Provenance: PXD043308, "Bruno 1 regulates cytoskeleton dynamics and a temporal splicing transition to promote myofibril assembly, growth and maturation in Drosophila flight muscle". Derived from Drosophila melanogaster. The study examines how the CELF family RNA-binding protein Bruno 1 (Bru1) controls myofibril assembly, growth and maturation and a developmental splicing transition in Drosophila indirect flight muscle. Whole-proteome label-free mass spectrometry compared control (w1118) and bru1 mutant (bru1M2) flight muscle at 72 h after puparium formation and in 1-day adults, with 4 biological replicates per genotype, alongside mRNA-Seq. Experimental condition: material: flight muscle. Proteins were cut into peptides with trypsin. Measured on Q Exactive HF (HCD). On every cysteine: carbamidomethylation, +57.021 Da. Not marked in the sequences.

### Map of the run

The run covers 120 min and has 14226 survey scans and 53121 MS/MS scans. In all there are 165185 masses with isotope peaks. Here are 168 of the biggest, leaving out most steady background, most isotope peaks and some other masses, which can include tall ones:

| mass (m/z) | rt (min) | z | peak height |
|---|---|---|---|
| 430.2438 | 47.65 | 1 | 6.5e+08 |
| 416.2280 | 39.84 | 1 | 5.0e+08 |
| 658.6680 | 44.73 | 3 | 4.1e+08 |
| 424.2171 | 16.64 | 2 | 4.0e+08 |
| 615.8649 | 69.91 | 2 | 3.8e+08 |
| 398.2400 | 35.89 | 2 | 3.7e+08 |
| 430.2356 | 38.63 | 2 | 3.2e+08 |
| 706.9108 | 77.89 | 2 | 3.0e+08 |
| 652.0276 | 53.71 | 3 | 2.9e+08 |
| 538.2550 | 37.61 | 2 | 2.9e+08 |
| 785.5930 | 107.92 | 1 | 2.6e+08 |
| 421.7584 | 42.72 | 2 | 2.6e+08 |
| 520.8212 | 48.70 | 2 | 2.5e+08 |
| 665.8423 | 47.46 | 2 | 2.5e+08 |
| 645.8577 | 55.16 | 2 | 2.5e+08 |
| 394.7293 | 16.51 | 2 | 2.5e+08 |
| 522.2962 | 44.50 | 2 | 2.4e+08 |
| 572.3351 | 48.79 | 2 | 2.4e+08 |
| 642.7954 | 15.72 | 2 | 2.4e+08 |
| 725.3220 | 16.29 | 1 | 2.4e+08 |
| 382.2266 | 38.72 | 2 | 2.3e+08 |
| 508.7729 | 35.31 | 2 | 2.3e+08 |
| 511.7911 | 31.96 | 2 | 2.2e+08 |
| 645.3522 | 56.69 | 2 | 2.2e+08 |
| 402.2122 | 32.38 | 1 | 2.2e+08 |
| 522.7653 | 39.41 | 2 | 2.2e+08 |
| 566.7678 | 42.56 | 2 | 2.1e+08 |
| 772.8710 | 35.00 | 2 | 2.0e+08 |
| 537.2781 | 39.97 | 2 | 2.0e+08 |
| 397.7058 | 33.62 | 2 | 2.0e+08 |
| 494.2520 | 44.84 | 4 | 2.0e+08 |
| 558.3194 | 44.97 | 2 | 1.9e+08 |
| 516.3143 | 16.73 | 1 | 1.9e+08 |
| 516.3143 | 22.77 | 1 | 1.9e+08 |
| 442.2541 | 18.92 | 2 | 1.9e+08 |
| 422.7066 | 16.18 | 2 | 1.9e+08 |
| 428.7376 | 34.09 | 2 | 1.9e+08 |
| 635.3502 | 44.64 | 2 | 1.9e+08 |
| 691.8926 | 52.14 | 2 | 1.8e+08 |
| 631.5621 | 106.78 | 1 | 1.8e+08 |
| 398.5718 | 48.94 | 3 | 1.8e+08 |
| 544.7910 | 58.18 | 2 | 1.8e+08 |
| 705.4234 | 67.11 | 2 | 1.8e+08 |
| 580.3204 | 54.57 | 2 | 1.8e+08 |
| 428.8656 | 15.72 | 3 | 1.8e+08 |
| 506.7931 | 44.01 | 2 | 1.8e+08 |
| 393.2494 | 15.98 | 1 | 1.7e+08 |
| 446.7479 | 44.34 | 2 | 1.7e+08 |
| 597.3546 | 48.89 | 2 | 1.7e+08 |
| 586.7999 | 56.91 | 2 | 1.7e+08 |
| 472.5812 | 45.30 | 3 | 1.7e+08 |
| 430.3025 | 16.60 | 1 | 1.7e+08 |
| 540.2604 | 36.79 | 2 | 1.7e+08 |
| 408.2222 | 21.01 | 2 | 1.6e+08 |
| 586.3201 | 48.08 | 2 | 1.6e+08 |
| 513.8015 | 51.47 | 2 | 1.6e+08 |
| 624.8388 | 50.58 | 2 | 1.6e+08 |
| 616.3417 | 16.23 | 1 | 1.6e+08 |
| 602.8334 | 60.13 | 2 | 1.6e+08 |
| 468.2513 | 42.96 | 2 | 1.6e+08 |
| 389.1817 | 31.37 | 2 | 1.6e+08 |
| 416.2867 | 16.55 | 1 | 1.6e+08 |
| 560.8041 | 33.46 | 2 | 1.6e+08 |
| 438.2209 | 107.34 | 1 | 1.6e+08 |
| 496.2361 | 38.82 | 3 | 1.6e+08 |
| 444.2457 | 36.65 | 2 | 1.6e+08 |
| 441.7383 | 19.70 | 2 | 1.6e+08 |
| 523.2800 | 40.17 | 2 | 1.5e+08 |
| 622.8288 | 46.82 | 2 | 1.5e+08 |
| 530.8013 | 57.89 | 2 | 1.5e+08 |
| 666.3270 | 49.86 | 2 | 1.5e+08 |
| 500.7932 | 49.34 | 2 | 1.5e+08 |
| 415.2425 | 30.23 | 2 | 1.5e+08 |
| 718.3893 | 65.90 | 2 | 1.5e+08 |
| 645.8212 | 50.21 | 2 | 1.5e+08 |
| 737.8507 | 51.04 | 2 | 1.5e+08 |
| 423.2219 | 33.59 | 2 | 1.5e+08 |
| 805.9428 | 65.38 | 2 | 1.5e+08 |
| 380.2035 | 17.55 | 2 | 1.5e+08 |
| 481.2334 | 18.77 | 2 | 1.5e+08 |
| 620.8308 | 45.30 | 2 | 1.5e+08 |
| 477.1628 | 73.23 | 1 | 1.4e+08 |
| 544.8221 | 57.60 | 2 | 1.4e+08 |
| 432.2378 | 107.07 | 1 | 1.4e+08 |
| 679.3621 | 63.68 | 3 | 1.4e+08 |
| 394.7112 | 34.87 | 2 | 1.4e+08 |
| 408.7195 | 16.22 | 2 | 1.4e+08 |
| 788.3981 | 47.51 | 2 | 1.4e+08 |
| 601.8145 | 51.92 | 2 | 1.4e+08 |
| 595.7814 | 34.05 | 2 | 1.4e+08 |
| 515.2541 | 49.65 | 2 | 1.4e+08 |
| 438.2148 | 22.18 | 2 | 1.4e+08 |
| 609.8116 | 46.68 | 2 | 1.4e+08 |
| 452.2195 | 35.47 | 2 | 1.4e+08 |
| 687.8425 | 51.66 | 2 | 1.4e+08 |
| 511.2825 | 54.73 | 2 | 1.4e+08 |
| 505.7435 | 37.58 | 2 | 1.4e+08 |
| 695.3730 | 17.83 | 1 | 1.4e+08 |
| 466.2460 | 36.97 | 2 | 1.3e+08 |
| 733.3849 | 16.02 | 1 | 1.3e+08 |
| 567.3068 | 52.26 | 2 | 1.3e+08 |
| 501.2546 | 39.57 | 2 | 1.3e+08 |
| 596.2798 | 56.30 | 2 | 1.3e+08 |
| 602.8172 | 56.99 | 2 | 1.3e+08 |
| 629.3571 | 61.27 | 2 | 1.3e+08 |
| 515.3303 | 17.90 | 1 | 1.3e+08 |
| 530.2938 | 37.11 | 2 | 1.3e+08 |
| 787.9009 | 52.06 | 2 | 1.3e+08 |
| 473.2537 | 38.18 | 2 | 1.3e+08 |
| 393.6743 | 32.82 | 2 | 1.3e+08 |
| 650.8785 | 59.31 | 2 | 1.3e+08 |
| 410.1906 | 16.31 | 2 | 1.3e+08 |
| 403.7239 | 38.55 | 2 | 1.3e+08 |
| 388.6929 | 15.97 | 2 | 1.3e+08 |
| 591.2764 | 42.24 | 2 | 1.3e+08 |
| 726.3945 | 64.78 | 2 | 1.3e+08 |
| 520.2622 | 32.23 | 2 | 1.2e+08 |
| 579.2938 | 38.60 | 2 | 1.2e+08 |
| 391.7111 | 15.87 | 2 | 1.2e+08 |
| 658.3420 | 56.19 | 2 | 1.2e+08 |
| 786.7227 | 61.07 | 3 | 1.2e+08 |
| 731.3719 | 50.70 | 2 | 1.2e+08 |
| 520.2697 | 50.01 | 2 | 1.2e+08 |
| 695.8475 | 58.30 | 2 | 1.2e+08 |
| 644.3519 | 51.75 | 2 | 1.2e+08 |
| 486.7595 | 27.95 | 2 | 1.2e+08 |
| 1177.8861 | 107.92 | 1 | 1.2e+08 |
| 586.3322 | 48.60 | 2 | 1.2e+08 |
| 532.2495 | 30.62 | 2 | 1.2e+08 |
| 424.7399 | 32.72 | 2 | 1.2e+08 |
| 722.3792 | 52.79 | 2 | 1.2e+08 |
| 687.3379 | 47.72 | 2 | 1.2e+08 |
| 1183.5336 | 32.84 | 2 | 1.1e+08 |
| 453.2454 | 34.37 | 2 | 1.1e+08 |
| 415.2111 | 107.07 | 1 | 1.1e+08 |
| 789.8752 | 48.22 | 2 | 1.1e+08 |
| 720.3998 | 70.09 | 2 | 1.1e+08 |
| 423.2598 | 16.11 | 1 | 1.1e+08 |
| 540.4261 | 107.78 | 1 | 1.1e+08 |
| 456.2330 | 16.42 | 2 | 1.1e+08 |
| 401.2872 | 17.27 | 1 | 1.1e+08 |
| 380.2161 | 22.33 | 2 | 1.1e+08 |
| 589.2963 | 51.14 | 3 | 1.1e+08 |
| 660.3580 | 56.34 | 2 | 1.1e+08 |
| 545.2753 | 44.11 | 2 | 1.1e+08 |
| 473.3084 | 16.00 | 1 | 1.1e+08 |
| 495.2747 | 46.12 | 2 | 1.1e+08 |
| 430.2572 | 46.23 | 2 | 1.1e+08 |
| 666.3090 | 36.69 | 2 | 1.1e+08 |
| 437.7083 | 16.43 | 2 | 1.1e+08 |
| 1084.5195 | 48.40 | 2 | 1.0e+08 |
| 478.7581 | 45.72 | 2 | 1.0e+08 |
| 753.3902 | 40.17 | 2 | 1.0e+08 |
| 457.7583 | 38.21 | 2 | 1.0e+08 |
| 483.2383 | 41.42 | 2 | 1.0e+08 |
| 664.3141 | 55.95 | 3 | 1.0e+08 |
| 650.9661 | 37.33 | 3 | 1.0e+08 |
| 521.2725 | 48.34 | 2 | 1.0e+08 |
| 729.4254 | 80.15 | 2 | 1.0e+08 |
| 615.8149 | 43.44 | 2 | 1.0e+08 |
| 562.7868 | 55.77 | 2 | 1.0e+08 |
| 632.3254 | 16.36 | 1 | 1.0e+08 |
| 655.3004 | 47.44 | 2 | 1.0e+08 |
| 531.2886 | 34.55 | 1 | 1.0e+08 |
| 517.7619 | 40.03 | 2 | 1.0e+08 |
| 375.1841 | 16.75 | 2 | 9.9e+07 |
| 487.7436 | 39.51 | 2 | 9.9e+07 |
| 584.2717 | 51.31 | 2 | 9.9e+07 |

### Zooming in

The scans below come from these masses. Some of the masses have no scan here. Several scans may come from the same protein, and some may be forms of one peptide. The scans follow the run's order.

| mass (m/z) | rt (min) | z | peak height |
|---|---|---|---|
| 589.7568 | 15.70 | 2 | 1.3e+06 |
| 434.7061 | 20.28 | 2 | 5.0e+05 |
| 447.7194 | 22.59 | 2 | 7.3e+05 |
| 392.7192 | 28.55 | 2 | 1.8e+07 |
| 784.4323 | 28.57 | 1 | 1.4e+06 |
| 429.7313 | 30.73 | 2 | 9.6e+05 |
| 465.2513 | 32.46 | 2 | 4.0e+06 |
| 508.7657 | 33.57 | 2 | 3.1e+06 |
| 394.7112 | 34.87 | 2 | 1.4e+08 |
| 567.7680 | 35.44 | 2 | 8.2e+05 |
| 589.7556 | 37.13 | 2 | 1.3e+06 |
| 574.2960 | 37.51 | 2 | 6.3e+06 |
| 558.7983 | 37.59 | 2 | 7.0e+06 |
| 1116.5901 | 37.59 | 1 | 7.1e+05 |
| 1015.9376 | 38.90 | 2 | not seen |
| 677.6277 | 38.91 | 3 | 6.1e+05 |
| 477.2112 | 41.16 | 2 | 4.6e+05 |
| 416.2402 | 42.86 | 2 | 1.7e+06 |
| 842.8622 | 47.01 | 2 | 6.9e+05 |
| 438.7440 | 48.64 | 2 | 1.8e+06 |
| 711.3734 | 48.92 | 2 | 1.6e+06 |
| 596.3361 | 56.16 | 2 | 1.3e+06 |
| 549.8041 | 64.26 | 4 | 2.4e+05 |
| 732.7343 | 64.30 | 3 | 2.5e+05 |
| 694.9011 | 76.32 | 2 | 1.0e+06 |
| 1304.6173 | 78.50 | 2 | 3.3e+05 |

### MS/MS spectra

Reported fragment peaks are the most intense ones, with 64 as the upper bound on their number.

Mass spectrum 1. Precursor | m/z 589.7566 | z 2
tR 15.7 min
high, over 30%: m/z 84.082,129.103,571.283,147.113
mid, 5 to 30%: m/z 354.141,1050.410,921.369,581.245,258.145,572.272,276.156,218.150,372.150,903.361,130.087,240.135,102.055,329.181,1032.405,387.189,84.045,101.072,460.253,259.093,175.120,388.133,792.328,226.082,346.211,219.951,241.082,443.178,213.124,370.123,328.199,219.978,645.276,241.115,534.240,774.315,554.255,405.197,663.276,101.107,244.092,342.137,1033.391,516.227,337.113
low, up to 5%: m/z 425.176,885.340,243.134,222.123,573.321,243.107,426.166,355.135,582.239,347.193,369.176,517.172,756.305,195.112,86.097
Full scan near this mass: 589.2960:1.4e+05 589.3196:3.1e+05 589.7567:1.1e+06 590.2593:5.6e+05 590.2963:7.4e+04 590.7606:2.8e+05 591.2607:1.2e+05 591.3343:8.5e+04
Leading candidate: KEEEEEEEK
Confidence: 99%
From: Calnexin 14D (Cnx14D, Q9VXF6)
Fragment assignments: 84.082 is K-NH3 immonium; 129.103 is y1-H2O+; 147.113 is y1+; 1050.410 is y8+; 921.369 is y7+; 581.245 is parent-NH3++; 258.145 is b2+; 276.156 is y2+; 903.361 is b7+; 130.087 is y1-NH3+; 240.135 is b2-H2O+; 102.055 is E immonium; 1032.405 is b8+; 387.189 is b3+; 84.045 is E-H2O immonium; 388.133 is int EEE; 792.328 is y6+; 443.178 is b7-H2O++; 370.123 is int EEE-H2O; 645.276 is b5+; 241.115 is b2-NH3+; 534.240 is y4+; 774.315 is b6+; 405.197 is y3+; 663.276 is y5+; 101.107 is a1+; 1033.391 is y8-NH3+; 516.227 is b4+; 885.340 is b7-H2O+; 369.176 is b3-H2O+; 756.305 is b6-H2O+

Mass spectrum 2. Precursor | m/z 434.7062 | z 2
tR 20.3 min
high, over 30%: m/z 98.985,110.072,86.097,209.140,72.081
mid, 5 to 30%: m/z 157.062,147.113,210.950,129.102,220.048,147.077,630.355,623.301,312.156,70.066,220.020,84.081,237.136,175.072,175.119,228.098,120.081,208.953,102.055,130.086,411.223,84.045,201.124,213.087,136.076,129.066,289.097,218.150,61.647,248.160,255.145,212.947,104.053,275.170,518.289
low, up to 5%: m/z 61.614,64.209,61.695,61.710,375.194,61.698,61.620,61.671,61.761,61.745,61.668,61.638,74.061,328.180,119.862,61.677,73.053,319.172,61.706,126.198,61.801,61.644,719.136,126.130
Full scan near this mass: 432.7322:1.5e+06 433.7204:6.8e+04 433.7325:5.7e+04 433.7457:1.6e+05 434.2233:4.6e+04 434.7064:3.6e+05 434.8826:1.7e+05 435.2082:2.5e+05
Leading candidate: SSAPDYTK
Confidence: 95%
From: RH07106p (Dmel\CG3061, Q9VFP0)
Fragment assignments: 157.062 is b2-H2O+; 147.113 is y1+; 129.102 is y1-H2O+; 147.077 is a2+; 623.301 is y5+; 312.156 is y5++; 70.066 is P immonium; 84.081 is K-NH3 immonium; 175.072 is b2+; 228.098 is b3-H2O+; 130.086 is y1-NH3+; 411.223 is y3+; 136.076 is Y immonium; 248.160 is y2+; 74.061 is T immonium

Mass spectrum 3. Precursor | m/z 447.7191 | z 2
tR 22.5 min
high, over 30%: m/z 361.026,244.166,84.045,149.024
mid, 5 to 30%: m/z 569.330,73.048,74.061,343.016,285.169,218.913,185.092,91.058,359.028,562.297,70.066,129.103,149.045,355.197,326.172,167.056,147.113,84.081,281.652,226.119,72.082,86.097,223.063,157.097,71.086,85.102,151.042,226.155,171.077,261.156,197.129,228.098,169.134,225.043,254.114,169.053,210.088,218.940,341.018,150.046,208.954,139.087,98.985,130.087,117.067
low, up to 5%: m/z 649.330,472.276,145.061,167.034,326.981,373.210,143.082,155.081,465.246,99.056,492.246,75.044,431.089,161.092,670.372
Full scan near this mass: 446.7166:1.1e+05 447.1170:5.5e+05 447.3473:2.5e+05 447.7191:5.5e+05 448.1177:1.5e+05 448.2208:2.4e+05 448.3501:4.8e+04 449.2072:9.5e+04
Leading candidate: GSTSPGFNK
Confidence: 90%
From: LP02874p (CG3625-RA, C6TP28)
Fragment assignments: 74.061 is T immonium; 562.297 is y5+; 70.066 is P immonium; 129.103 is y1-H2O+; 147.113 is y1+; 84.081 is K-NH3 immonium; 281.652 is y5++; 261.156 is y2+; 228.098 is b3-H2O+; 130.087 is y1-NH3+; 117.067 is a2+; 649.330 is y6+; 145.061 is b2+; 465.246 is y4+

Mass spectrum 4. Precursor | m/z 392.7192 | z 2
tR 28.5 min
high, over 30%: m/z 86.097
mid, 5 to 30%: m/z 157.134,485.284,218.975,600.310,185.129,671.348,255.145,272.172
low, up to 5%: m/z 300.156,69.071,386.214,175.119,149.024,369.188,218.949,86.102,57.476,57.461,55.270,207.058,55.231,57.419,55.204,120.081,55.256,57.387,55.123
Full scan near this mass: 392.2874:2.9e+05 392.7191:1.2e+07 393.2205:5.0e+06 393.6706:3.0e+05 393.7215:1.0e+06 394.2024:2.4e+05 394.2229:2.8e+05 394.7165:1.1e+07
Leading candidate: IADVNPR
Confidence: 99%
From: Calcium-transporting ATPase (SERCA, A0A0B4LGB7)
Fragment assignments: 86.097 is L/I immonium; 157.134 is a2+; 485.284 is y4+; 600.310 is y5+; 185.129 is b2+; 671.348 is y6+; 255.145 is y2-NH3+; 272.172 is y2+; 300.156 is b3+; 386.214 is y3+; 175.119 is y1+; 369.188 is y3-NH3+

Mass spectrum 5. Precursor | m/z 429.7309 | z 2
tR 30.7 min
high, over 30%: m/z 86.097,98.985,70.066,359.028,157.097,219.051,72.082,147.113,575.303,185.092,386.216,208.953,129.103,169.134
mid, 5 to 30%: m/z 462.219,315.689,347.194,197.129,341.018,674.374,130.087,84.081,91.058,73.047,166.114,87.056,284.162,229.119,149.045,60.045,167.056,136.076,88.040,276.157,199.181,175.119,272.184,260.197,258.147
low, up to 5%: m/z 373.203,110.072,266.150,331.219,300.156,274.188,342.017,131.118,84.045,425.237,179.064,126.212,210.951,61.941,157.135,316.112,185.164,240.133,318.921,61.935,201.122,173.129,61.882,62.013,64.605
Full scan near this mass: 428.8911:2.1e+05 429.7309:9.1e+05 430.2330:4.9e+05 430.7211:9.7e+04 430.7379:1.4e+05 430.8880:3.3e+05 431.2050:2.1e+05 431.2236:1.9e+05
Leading candidate: SPVIDAEK
Confidence: 99%
From: Calnexin 14D (Cnx14D, Q9VXF6)
Fragment assignments: 86.097 is L/I immonium; 70.066 is P immonium; 157.097 is a2+; 72.082 is V immonium; 147.113 is y1+; 575.303 is y5+; 185.092 is b2+; 386.216 is y7++; 129.103 is y1-H2O+; 169.134 is int PV-CO; 462.219 is y4+; 347.194 is y3+; 197.129 is int PV; 674.374 is y6+; 130.087 is y1-NH3+; 84.081 is K-NH3 immonium; 284.162 is b3+; 229.119 is int ID; 60.045 is a1+; 88.040 is D immonium; 276.157 is y2+; 258.147 is y2-H2O+; 266.150 is b3-H2O+; 300.156 is int IDA; 84.045 is E-H2O immonium; 425.237 is int PVID; 316.112 is int DAE; 201.122 is int ID-CO

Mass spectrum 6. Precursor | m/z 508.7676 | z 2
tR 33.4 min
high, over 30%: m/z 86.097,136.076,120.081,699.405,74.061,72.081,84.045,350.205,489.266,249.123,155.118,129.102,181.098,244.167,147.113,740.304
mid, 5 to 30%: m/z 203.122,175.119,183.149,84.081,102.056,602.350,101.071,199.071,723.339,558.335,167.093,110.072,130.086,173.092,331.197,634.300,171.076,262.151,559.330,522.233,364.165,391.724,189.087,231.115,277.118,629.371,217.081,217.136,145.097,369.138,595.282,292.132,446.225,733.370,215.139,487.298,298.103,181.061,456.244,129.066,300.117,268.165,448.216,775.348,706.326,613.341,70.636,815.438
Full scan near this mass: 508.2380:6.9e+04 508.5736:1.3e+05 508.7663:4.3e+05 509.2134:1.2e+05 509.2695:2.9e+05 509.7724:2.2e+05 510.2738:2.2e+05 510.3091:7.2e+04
Leading candidate: ESTPLSASPK
Confidence: 99%
From: Calnexin 14D (Cnx14D, Q9VXF6)
Fragment assignments: 86.097 is L/I immonium; 699.405 is y7+; 74.061 is T immonium; 84.045 is E-H2O immonium; 350.205 is y7++; 489.266 is y5+; 129.102 is y1-H2O+; 244.167 is y2+; 147.113 is y1+; 84.081 is K-NH3 immonium; 102.056 is a1+; 602.350 is y6+; 199.071 is b2-H2O+; 130.086 is y1-NH3+; 331.197 is y3+; 391.724 is y8-H2O++; 189.087 is a2+; 217.081 is b2+; 456.244 is int PLSAS; 300.117 is b3-H2O+
Probably co-isolated: EADAAAAIQR/2 at m/z 508.26, with 175.119 is y1+; 487.298 is y4+; 558.335 is y5+; 629.371 is y6+; 815.438 is y8+

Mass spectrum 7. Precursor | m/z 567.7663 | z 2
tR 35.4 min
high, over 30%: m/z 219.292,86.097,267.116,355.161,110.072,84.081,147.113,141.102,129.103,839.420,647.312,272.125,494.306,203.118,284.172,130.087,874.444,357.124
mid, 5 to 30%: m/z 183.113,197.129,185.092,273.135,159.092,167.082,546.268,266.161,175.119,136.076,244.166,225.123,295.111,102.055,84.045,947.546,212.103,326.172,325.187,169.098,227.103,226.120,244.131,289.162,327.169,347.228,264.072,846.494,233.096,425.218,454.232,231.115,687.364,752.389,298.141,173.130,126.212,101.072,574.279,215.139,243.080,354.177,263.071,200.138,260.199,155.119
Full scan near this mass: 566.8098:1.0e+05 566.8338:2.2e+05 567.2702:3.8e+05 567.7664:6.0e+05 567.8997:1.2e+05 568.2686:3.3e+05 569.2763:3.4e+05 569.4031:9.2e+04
Leading candidate: EMNLTQENR
Confidence: 99%
From: small monomeric GTPase (Rap2l, O96692)
Fragment assignments: 86.097 is L/I immonium; 647.312 is y5+; 874.444 is y7+; 357.124 is b3-H2O+; 546.268 is y4+; 175.119 is y1+; 102.055 is a1+; 84.045 is E-H2O immonium; 289.162 is y2+; 233.096 is a2+; 101.072 is Q immonium; 243.080 is b2-H2O+

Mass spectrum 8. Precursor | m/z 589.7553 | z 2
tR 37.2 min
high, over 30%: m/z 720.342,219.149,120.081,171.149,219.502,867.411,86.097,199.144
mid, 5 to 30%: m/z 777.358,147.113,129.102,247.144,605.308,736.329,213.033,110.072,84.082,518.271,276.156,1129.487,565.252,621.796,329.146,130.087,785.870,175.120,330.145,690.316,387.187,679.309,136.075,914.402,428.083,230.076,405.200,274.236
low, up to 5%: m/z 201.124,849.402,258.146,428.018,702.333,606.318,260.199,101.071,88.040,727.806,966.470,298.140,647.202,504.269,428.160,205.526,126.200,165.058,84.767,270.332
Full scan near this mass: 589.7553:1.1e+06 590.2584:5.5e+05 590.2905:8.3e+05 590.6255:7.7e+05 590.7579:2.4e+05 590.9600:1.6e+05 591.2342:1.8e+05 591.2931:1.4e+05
The same precursor as scan 1, but 21 min later. Shared peaks include that scan's b2+, b3+, y1+, y2+ and y3+.
Leading candidate: KEEEEEEEK
Confidence: 90%
From: Calnexin 14D (Cnx14D, Q9VXF6)
Fragment assignments: 147.113 is y1+; 129.102 is y1-H2O+; 84.082 is K-NH3 immonium; 276.156 is y2+; 130.087 is y1-NH3+; 387.187 is b3+; 405.200 is y3+; 258.146 is b2+

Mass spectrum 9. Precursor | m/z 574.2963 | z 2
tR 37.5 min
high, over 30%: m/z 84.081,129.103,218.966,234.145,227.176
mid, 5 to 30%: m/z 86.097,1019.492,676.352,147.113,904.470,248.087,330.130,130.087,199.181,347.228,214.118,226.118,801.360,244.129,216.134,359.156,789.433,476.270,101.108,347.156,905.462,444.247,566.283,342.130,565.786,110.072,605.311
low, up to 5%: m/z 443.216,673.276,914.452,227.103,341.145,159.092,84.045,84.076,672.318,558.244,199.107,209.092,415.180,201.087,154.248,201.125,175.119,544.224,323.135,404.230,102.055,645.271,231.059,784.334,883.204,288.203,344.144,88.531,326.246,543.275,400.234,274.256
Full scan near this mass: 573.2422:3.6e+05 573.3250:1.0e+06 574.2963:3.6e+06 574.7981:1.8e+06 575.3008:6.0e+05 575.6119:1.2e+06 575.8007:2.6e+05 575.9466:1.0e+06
Leading candidate: KDDIAEEISK
Confidence: 99%
From: a variant or close relative of Calnexin 14D (Cnx14D, Q9VXF6)
Fragment assignments: 84.081 is K-NH3 immonium; 129.103 is y1-H2O+; 234.145 is y2+; 86.097 is L/I immonium; 1019.492 is y9+; 676.352 is y6+; 147.113 is y1+; 904.470 is y8+; 330.130 is int AEE; 130.087 is y1-NH3+; 347.228 is y3+; 226.118 is b2-H2O+; 801.360 is b7+; 244.129 is b2+; 216.134 is a2+; 359.156 is b3+; 789.433 is y7+; 476.270 is y4+; 101.108 is a1+; 566.283 is parent-NH3++ iso1; 342.130 is b3-NH3+; 565.786 is parent-NH3++; 605.311 is y5+; 443.216 is int IAEE; 914.452 is b8+; 227.103 is b2-NH3+; 341.145 is b3-H2O+; 84.045 is E-H2O immonium; 672.318 is b6+; 415.180 is int DDIA; 201.087 is int AE; 201.125 is int IS; 102.055 is E immonium; 231.059 is int DD; 784.334 is b7-NH3+; 344.144 is int DDI; 543.275 is b5+

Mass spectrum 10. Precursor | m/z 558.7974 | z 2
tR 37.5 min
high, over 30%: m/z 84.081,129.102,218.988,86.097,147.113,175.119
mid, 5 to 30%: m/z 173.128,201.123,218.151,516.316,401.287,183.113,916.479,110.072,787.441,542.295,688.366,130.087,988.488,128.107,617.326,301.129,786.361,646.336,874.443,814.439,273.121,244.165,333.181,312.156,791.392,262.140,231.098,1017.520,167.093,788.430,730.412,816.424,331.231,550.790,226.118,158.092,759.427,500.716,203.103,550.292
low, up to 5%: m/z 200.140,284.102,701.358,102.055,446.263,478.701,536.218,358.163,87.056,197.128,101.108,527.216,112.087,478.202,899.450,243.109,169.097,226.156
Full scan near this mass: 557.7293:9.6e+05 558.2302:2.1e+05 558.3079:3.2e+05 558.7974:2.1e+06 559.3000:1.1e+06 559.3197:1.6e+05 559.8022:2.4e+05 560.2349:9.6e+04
Leading candidate: KNDIADEIAK
Confidence: 99%
From: Calnexin 14D (Cnx14D, Q9VXF6)
Fragment assignments: 84.081 is K-NH3 immonium; 129.102 is y1-H2O+; 86.097 is L/I immonium; 147.113 is y1+; 201.123 is y2-NH3+; 218.151 is y2+; 542.295 is b5+; 130.087 is y1-NH3+; 988.488 is y9+; 786.361 is b7+; 646.336 is y6+; 874.443 is y8+; 331.231 is y3+; 550.790 is parent-NH3++ iso1; 226.118 is b2-NH3+; 759.427 is y7+; 550.292 is parent-NH3++; 200.140 is y2-H2O+; 102.055 is E immonium; 358.163 is int DEI; 87.056 is N immonium; 101.108 is a1+; 899.450 is b8+

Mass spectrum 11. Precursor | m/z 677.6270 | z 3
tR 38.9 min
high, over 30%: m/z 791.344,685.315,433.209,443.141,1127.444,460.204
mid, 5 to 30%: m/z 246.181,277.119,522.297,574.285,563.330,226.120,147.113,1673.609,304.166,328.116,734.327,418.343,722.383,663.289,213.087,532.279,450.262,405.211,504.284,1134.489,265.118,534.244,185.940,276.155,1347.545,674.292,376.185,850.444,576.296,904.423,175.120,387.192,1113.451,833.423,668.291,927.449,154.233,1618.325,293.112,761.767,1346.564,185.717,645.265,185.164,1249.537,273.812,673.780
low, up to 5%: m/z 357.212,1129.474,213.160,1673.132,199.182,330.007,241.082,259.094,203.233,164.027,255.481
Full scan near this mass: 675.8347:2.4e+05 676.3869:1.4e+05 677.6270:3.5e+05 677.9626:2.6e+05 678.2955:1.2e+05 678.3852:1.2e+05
Leading candidate: KTDDPQPDDDLGAEEEEK
Confidence: 99%
From: Calnexin 14D (Cnx14D, Q9VXF6)
Fragment assignments: 791.344 is y7+; 685.315 is b6+; 443.141 is int PDDD; 1127.444 is b10+; 460.204 is b4+; 147.113 is y1+; 328.116 is int DDP; 734.327 is y6+; 663.289 is y5+; 1134.489 is y10+; 534.244 is y4+; 276.155 is y2+; 904.423 is y8+; 387.192 is y3-H2O+; 668.291 is b6-NH3+; 1346.564 is y12+; 645.265 is y5-H2O+; 673.780 is y12++

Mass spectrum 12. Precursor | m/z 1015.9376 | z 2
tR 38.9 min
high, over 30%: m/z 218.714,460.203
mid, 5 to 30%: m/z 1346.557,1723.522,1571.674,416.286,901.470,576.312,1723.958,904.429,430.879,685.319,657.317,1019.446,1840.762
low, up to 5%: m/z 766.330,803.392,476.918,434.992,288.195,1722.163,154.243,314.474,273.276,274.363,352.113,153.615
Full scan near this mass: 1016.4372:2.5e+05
The same neutral mass as scan 11, in a different charge state and at about the same time. Shared peaks include that scan's b4+, b6+, y8+ and y12+.
Leading candidate: KTDDPQPDDDLGAEEEEK
Confidence: 60%
Could also be: another sequence or form (40%)
From: Calnexin 14D (Cnx14D, Q9VXF6), if the peptide is right
Fragment assignments: 460.203 is b4+; 1346.557 is y12+; 1571.674 is y14+; 904.429 is y8+; 685.319 is b6+; 657.317 is a6+; 1019.446 is y9+

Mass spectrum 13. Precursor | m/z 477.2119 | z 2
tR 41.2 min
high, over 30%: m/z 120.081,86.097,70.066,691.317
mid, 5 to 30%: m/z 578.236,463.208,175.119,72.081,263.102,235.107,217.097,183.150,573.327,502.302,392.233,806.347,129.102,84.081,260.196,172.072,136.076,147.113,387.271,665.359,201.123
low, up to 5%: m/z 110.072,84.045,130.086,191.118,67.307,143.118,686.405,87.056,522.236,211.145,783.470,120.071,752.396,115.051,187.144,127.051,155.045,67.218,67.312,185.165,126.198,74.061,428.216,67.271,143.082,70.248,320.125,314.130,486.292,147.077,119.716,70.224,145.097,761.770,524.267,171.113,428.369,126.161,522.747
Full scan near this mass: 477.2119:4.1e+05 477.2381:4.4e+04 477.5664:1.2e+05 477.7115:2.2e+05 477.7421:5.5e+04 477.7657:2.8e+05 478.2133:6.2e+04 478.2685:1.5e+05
Leading candidate: FDLDCQR
Confidence: 98%
From: small monomeric GTPase (Rap2l, O96692)
Fragment assignments: 120.081 is F immonium; 86.097 is L/I immonium; 691.317 is y5+; 578.236 is y4+; 463.208 is y3+; 175.119 is y1+; 263.102 is b2+; 235.107 is a2+; 806.347 is y6+; 84.045 is Q-NH3 immonium

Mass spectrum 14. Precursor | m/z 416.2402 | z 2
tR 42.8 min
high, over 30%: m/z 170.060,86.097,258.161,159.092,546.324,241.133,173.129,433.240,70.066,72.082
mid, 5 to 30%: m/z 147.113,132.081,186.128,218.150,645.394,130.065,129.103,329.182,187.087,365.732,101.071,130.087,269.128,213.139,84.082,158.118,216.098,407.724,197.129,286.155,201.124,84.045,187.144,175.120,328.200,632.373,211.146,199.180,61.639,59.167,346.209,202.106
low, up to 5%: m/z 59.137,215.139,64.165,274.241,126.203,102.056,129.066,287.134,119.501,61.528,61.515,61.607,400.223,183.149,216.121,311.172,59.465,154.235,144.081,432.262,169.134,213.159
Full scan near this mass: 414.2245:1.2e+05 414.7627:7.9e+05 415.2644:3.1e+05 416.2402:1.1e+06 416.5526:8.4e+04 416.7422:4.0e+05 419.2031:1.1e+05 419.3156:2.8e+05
Leading candidate: WVLSQAK
Confidence: 99%
From: Calnexin 14D (Cnx14D, Q9VXF6)
Fragment assignments: 86.097 is L/I immonium; 258.161 is a2+; 159.092 is W immonium; 546.324 is y5+; 433.240 is y4+; 72.082 is V immonium; 147.113 is y1+; 218.150 is y2+; 645.394 is y6+; 129.103 is y1-H2O+; 329.182 is y3-NH3+; 101.071 is Q immonium; 130.087 is y1-NH3+; 84.082 is K-NH3 immonium; 216.098 is int SQ; 407.724 is parent-NH3++; 286.155 is b2+; 201.124 is y2-NH3+; 84.045 is Q-NH3 immonium; 328.200 is y3-H2O+; 346.209 is y3+; 287.134 is int SQA; 213.159 is int VL

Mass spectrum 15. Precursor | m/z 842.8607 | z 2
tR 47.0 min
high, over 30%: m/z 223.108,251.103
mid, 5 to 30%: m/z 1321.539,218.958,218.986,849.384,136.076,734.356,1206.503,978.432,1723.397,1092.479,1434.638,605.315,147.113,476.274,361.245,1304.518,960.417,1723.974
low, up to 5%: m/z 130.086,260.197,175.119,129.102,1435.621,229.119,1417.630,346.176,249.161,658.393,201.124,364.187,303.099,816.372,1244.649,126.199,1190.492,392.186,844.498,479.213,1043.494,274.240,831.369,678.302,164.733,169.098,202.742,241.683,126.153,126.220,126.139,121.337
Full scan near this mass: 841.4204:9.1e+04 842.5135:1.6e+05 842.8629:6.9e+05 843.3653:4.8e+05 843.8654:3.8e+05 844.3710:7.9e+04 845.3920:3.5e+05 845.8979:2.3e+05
Leading candidate: SYLDNNEDEEDTLK
Confidence: 99%
From: Calnexin 14D (Cnx14D, Q9VXF6)
Fragment assignments: 223.108 is a2+; 251.103 is b2+; 1321.539 is y11+; 849.384 is y7+; 136.076 is Y immonium; 734.356 is y6+; 1206.503 is y10+; 978.432 is y8+; 1092.479 is y9+; 1434.638 is y12+; 605.315 is y5+; 147.113 is y1+; 476.274 is y4+; 361.245 is y3+; 1304.518 is y11-NH3+; 960.417 is y8-H2O+; 130.086 is y1-NH3+; 260.197 is y2+; 129.102 is y1-H2O+; 229.119 is int LD; 346.176 is b3-H2O+; 201.124 is int LD-CO; 364.187 is b3+; 479.213 is b4+; 831.369 is y7-H2O+

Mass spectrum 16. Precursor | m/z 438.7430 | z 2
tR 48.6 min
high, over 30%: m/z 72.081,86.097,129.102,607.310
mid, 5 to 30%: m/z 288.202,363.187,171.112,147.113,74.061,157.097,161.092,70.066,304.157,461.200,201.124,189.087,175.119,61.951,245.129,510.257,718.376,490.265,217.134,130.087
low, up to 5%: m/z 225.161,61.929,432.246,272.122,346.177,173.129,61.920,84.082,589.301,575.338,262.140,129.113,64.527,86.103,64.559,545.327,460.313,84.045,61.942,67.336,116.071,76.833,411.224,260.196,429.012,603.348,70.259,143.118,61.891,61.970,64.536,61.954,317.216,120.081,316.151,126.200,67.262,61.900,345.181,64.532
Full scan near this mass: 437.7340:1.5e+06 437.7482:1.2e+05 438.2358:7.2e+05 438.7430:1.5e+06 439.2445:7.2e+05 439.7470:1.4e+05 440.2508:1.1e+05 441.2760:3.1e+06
Leading candidate: LGVPFTDK
Confidence: 90%
From: Calnexin 14D (Cnx14D, Q9VXF6)
Fragment assignments: 72.081 is V immonium; 86.097 is L/I immonium; 129.102 is y1-H2O+; 607.310 is y5+; 363.187 is y3+; 171.112 is b2+; 147.113 is y1+; 74.061 is T immonium; 70.066 is P immonium; 304.157 is y5++; 461.200 is int PFTD; 245.129 is int PF; 510.257 is y4+; 217.134 is int PF-CO; 130.087 is y1-NH3+; 346.177 is int PFT; 84.082 is K-NH3 immonium; 589.301 is y5-H2O+; 262.140 is y2+; 143.118 is a2+; 120.081 is F immonium; 345.181 is y3-H2O+
Probably co-isolated: GVDLSDLR/2 at m/z 437.73, with 157.097 is b2+; 175.119 is y1+; 272.122 is b3+; 288.202 is y2+; 490.265 is y4+; 603.348 is y5+; 718.376 is y6+

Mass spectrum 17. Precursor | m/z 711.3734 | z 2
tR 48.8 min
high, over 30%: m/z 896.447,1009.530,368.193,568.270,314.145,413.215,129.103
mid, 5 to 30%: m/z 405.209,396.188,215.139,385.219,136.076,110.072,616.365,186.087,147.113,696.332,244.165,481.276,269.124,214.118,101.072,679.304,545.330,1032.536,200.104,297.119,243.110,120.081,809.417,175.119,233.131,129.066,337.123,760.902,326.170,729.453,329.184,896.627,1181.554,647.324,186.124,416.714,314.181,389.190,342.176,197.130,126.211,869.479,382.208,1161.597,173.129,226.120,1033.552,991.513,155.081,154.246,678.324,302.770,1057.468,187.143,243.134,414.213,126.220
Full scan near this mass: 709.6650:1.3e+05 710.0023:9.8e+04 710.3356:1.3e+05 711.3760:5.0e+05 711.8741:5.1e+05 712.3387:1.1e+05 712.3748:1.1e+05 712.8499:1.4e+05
Leading candidate: AGANVISLQYGSNK
Confidence: 99%
From: Transgelin (Chd64, Q9VZI1)
Fragment assignments: 896.447 is y8+; 1009.530 is y9+; 568.270 is y5+; 314.145 is b4+; 413.215 is b5+; 129.103 is y1-H2O+; 405.209 is y4+; 396.188 is b5-NH3+; 385.219 is a5+; 136.076 is Y immonium; 186.087 is int AN; 147.113 is y1+; 696.332 is y6+; 214.118 is int NV; 101.072 is a2+; 679.304 is y6-NH3+; 200.104 is b3+; 297.119 is b4-NH3+; 243.110 is int GAN; 809.417 is y7+; 129.066 is b2+; 329.184 is int SLQ; 186.124 is int NV-CO; 342.176 is int GANV; 1161.597 is b12+; 991.513 is y9-H2O+; 678.324 is y6-H2O+

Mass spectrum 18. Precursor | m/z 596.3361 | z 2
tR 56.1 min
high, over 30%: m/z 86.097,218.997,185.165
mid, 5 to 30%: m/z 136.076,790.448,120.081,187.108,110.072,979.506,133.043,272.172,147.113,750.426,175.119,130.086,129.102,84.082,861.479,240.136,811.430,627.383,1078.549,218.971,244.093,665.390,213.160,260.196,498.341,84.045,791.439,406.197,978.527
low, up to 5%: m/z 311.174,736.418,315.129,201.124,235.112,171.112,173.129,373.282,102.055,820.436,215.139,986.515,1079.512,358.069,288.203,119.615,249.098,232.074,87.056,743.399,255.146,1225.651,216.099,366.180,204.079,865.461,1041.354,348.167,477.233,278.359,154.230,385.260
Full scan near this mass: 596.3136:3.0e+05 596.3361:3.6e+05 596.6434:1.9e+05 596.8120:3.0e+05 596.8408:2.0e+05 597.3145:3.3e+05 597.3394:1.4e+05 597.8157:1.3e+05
Leading candidate: LVNEAYEILK
Confidence: 99%
From: Odorant-binding protein 73a, isoform B (Obp73a, Q7KUQ3)
Fragment assignments: 86.097 is L/I immonium; 185.165 is a2+; 136.076 is Y immonium; 979.506 is y8+; 147.113 is y1+; 130.086 is y1-NH3+; 129.102 is y1-H2O+; 84.082 is K-NH3 immonium; 665.390 is y5+; 213.160 is b2+; 260.196 is y2+; 84.045 is E-H2O immonium; 406.197 is int YEI; 736.418 is y6+; 315.129 is int NEA; 373.282 is y3+; 102.055 is E immonium; 87.056 is N immonium; 865.461 is y7+; 477.233 is int AYEI

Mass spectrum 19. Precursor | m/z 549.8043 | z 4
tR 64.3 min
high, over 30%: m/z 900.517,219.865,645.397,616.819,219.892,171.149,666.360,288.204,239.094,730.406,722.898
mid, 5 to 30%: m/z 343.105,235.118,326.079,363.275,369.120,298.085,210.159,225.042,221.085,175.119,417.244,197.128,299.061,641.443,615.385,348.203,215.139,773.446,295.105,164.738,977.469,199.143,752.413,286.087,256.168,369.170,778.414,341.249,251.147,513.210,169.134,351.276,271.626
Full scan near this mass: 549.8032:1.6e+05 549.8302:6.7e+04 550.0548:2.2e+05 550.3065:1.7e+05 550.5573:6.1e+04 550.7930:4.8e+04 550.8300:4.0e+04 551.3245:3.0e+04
Leading candidate: LPHLYQLVVRPDNSFEIR
Confidence: 90%
From: Calnexin 14D (Cnx14D, Q9VXF6)
Fragment assignments: 616.819 is y10++; 666.360 is y11++; 288.204 is y2+; 722.898 is y12++; 175.119 is y1+; 417.244 is y3+; 348.203 is b3+; 977.469 is y8+; 752.413 is b6+; 778.414 is y13-NH3++

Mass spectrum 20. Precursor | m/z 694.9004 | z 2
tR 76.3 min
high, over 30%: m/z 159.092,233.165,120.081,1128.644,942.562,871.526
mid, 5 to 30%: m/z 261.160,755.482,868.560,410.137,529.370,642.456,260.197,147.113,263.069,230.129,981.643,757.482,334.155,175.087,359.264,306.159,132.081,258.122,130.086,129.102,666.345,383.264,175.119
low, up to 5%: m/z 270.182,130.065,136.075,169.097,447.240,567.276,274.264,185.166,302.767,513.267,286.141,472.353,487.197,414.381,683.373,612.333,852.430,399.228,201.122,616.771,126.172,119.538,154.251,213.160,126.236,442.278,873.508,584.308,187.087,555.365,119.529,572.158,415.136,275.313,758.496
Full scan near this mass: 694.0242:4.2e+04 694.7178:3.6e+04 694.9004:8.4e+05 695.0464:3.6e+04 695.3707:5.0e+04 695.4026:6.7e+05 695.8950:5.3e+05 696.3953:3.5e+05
Leading candidate: IFWANDLGLVLK
Confidence: 99%
From: Calnexin 14D (Cnx14D, Q9VXF6)
Fragment assignments: 159.092 is W immonium; 233.165 is a2+; 120.081 is F immonium; 1128.644 is y10+; 942.562 is y9+; 871.526 is y8+; 261.160 is b2+; 529.370 is y5+; 642.456 is y6+; 260.197 is y2+; 147.113 is y1+; 230.129 is int WA-CO; 757.482 is y7+; 334.155 is int FW; 359.264 is y3+; 306.159 is int FW-CO; 258.122 is int WA; 130.086 is y1-NH3+; 129.102 is y1-H2O+; 383.264 is int LGLV; 270.182 is int GLV; 447.240 is b3+; 185.166 is int LV-CO; 286.141 is int DLG; 472.353 is y4+; 487.197 is int WAND; 213.160 is int LV

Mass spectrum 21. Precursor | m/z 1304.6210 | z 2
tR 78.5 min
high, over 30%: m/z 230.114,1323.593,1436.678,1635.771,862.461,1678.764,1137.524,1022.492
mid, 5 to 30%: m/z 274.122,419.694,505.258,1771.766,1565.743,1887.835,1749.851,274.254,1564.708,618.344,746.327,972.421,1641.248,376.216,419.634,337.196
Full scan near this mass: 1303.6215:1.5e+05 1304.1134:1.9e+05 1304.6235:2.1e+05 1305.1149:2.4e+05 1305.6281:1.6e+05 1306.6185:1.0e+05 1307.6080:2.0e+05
Leading candidate: EVSTAEGN(deam)ALAQLWDCPFIEASAK
Confidence: 45%
Could also be: EVSTAEGNALAQLWDCPFIEASAK with an M+1 precursor (40%)
From: small monomeric GTPase (Rap2l, O96692)
Fragment assignments, taking the likeliest candidate: 230.114 is int ASA; 1323.593 is y11+; 1436.678 is y12+; 1635.771 is y14+; 862.461 is y8+; 1137.524 is y10+; 1022.492 is y9+; 505.258 is y5+; 618.344 is y6+; 376.216 is y4+

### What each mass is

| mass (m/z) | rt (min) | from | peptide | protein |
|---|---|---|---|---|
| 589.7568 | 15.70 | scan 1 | KEEEEEEEK | Cnx14D |
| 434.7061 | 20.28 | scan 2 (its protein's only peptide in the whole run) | SSAPDYTK | RH07106p (Q9VFP0) (rests on one peptide) |
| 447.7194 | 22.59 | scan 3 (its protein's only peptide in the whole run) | GSTSPGFNK | LP02874p (C6TP28) (rests on one peptide) |
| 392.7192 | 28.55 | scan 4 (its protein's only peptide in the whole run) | IADVNPR | SERCA (rests on one peptide) |
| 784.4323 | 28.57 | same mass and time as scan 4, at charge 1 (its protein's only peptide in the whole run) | IADVNPR | SERCA (rests on one peptide) |
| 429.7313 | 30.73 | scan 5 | SPVIDAEK | Cnx14D |
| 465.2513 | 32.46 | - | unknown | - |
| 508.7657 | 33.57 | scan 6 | ESTPLSASPK | Cnx14D |
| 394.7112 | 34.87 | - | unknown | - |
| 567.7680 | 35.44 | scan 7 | EMNLTQENR | Rap2l |
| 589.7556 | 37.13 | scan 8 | KEEEEEEEK | Cnx14D |
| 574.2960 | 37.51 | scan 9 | KDDIAEEISK | a variant or close relative of Cnx14D |
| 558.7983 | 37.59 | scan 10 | KNDIADEIAK | Cnx14D |
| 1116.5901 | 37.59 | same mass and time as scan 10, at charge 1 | KNDIADEIAK | Cnx14D |
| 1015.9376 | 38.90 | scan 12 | KTDDPQPDDDLGAEEEEK (uncertain) | Cnx14D, if the peptide is right |
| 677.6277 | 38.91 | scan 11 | KTDDPQPDDDLGAEEEEK | Cnx14D |
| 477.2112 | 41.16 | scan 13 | FDLDCQR | Rap2l |
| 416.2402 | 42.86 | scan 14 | WVLSQAK | Cnx14D |
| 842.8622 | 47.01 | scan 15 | SYLDNNEDEEDTLK | Cnx14D |
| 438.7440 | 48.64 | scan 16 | LGVPFTDK | Cnx14D |
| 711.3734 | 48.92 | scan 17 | AGANVISLQYGSNK | Chd64 |
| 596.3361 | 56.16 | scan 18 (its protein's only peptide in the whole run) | LVNEAYEILK | Obp73a (rests on one peptide) |
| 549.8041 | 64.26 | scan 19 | LPHLYQLVVRPDNSFEIR | Cnx14D |
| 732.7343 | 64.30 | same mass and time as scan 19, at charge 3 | LPHLYQLVVRPDNSFEIR | Cnx14D |
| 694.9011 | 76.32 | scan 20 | IFWANDLGLVLK | Cnx14D |
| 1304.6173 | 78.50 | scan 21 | EVSTAEGN(deam)ALAQLWDCPFIEASAK (uncertain) | Rap2l |

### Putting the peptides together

- Scans 1, 5, 6, 8, 9, 10, 11, 14, 15, 16, 19 and 20: 11 peptides of Calnexin 14D (Cnx14D, Q9VXF6) or of its close relatives. Scan 12 may belong here too.
- Scans 7, 13 and 21: 3 peptides of small monomeric GTPase (Rap2l, O96692). These scans cover residues 118-148 and 163-171 of its 182 residues.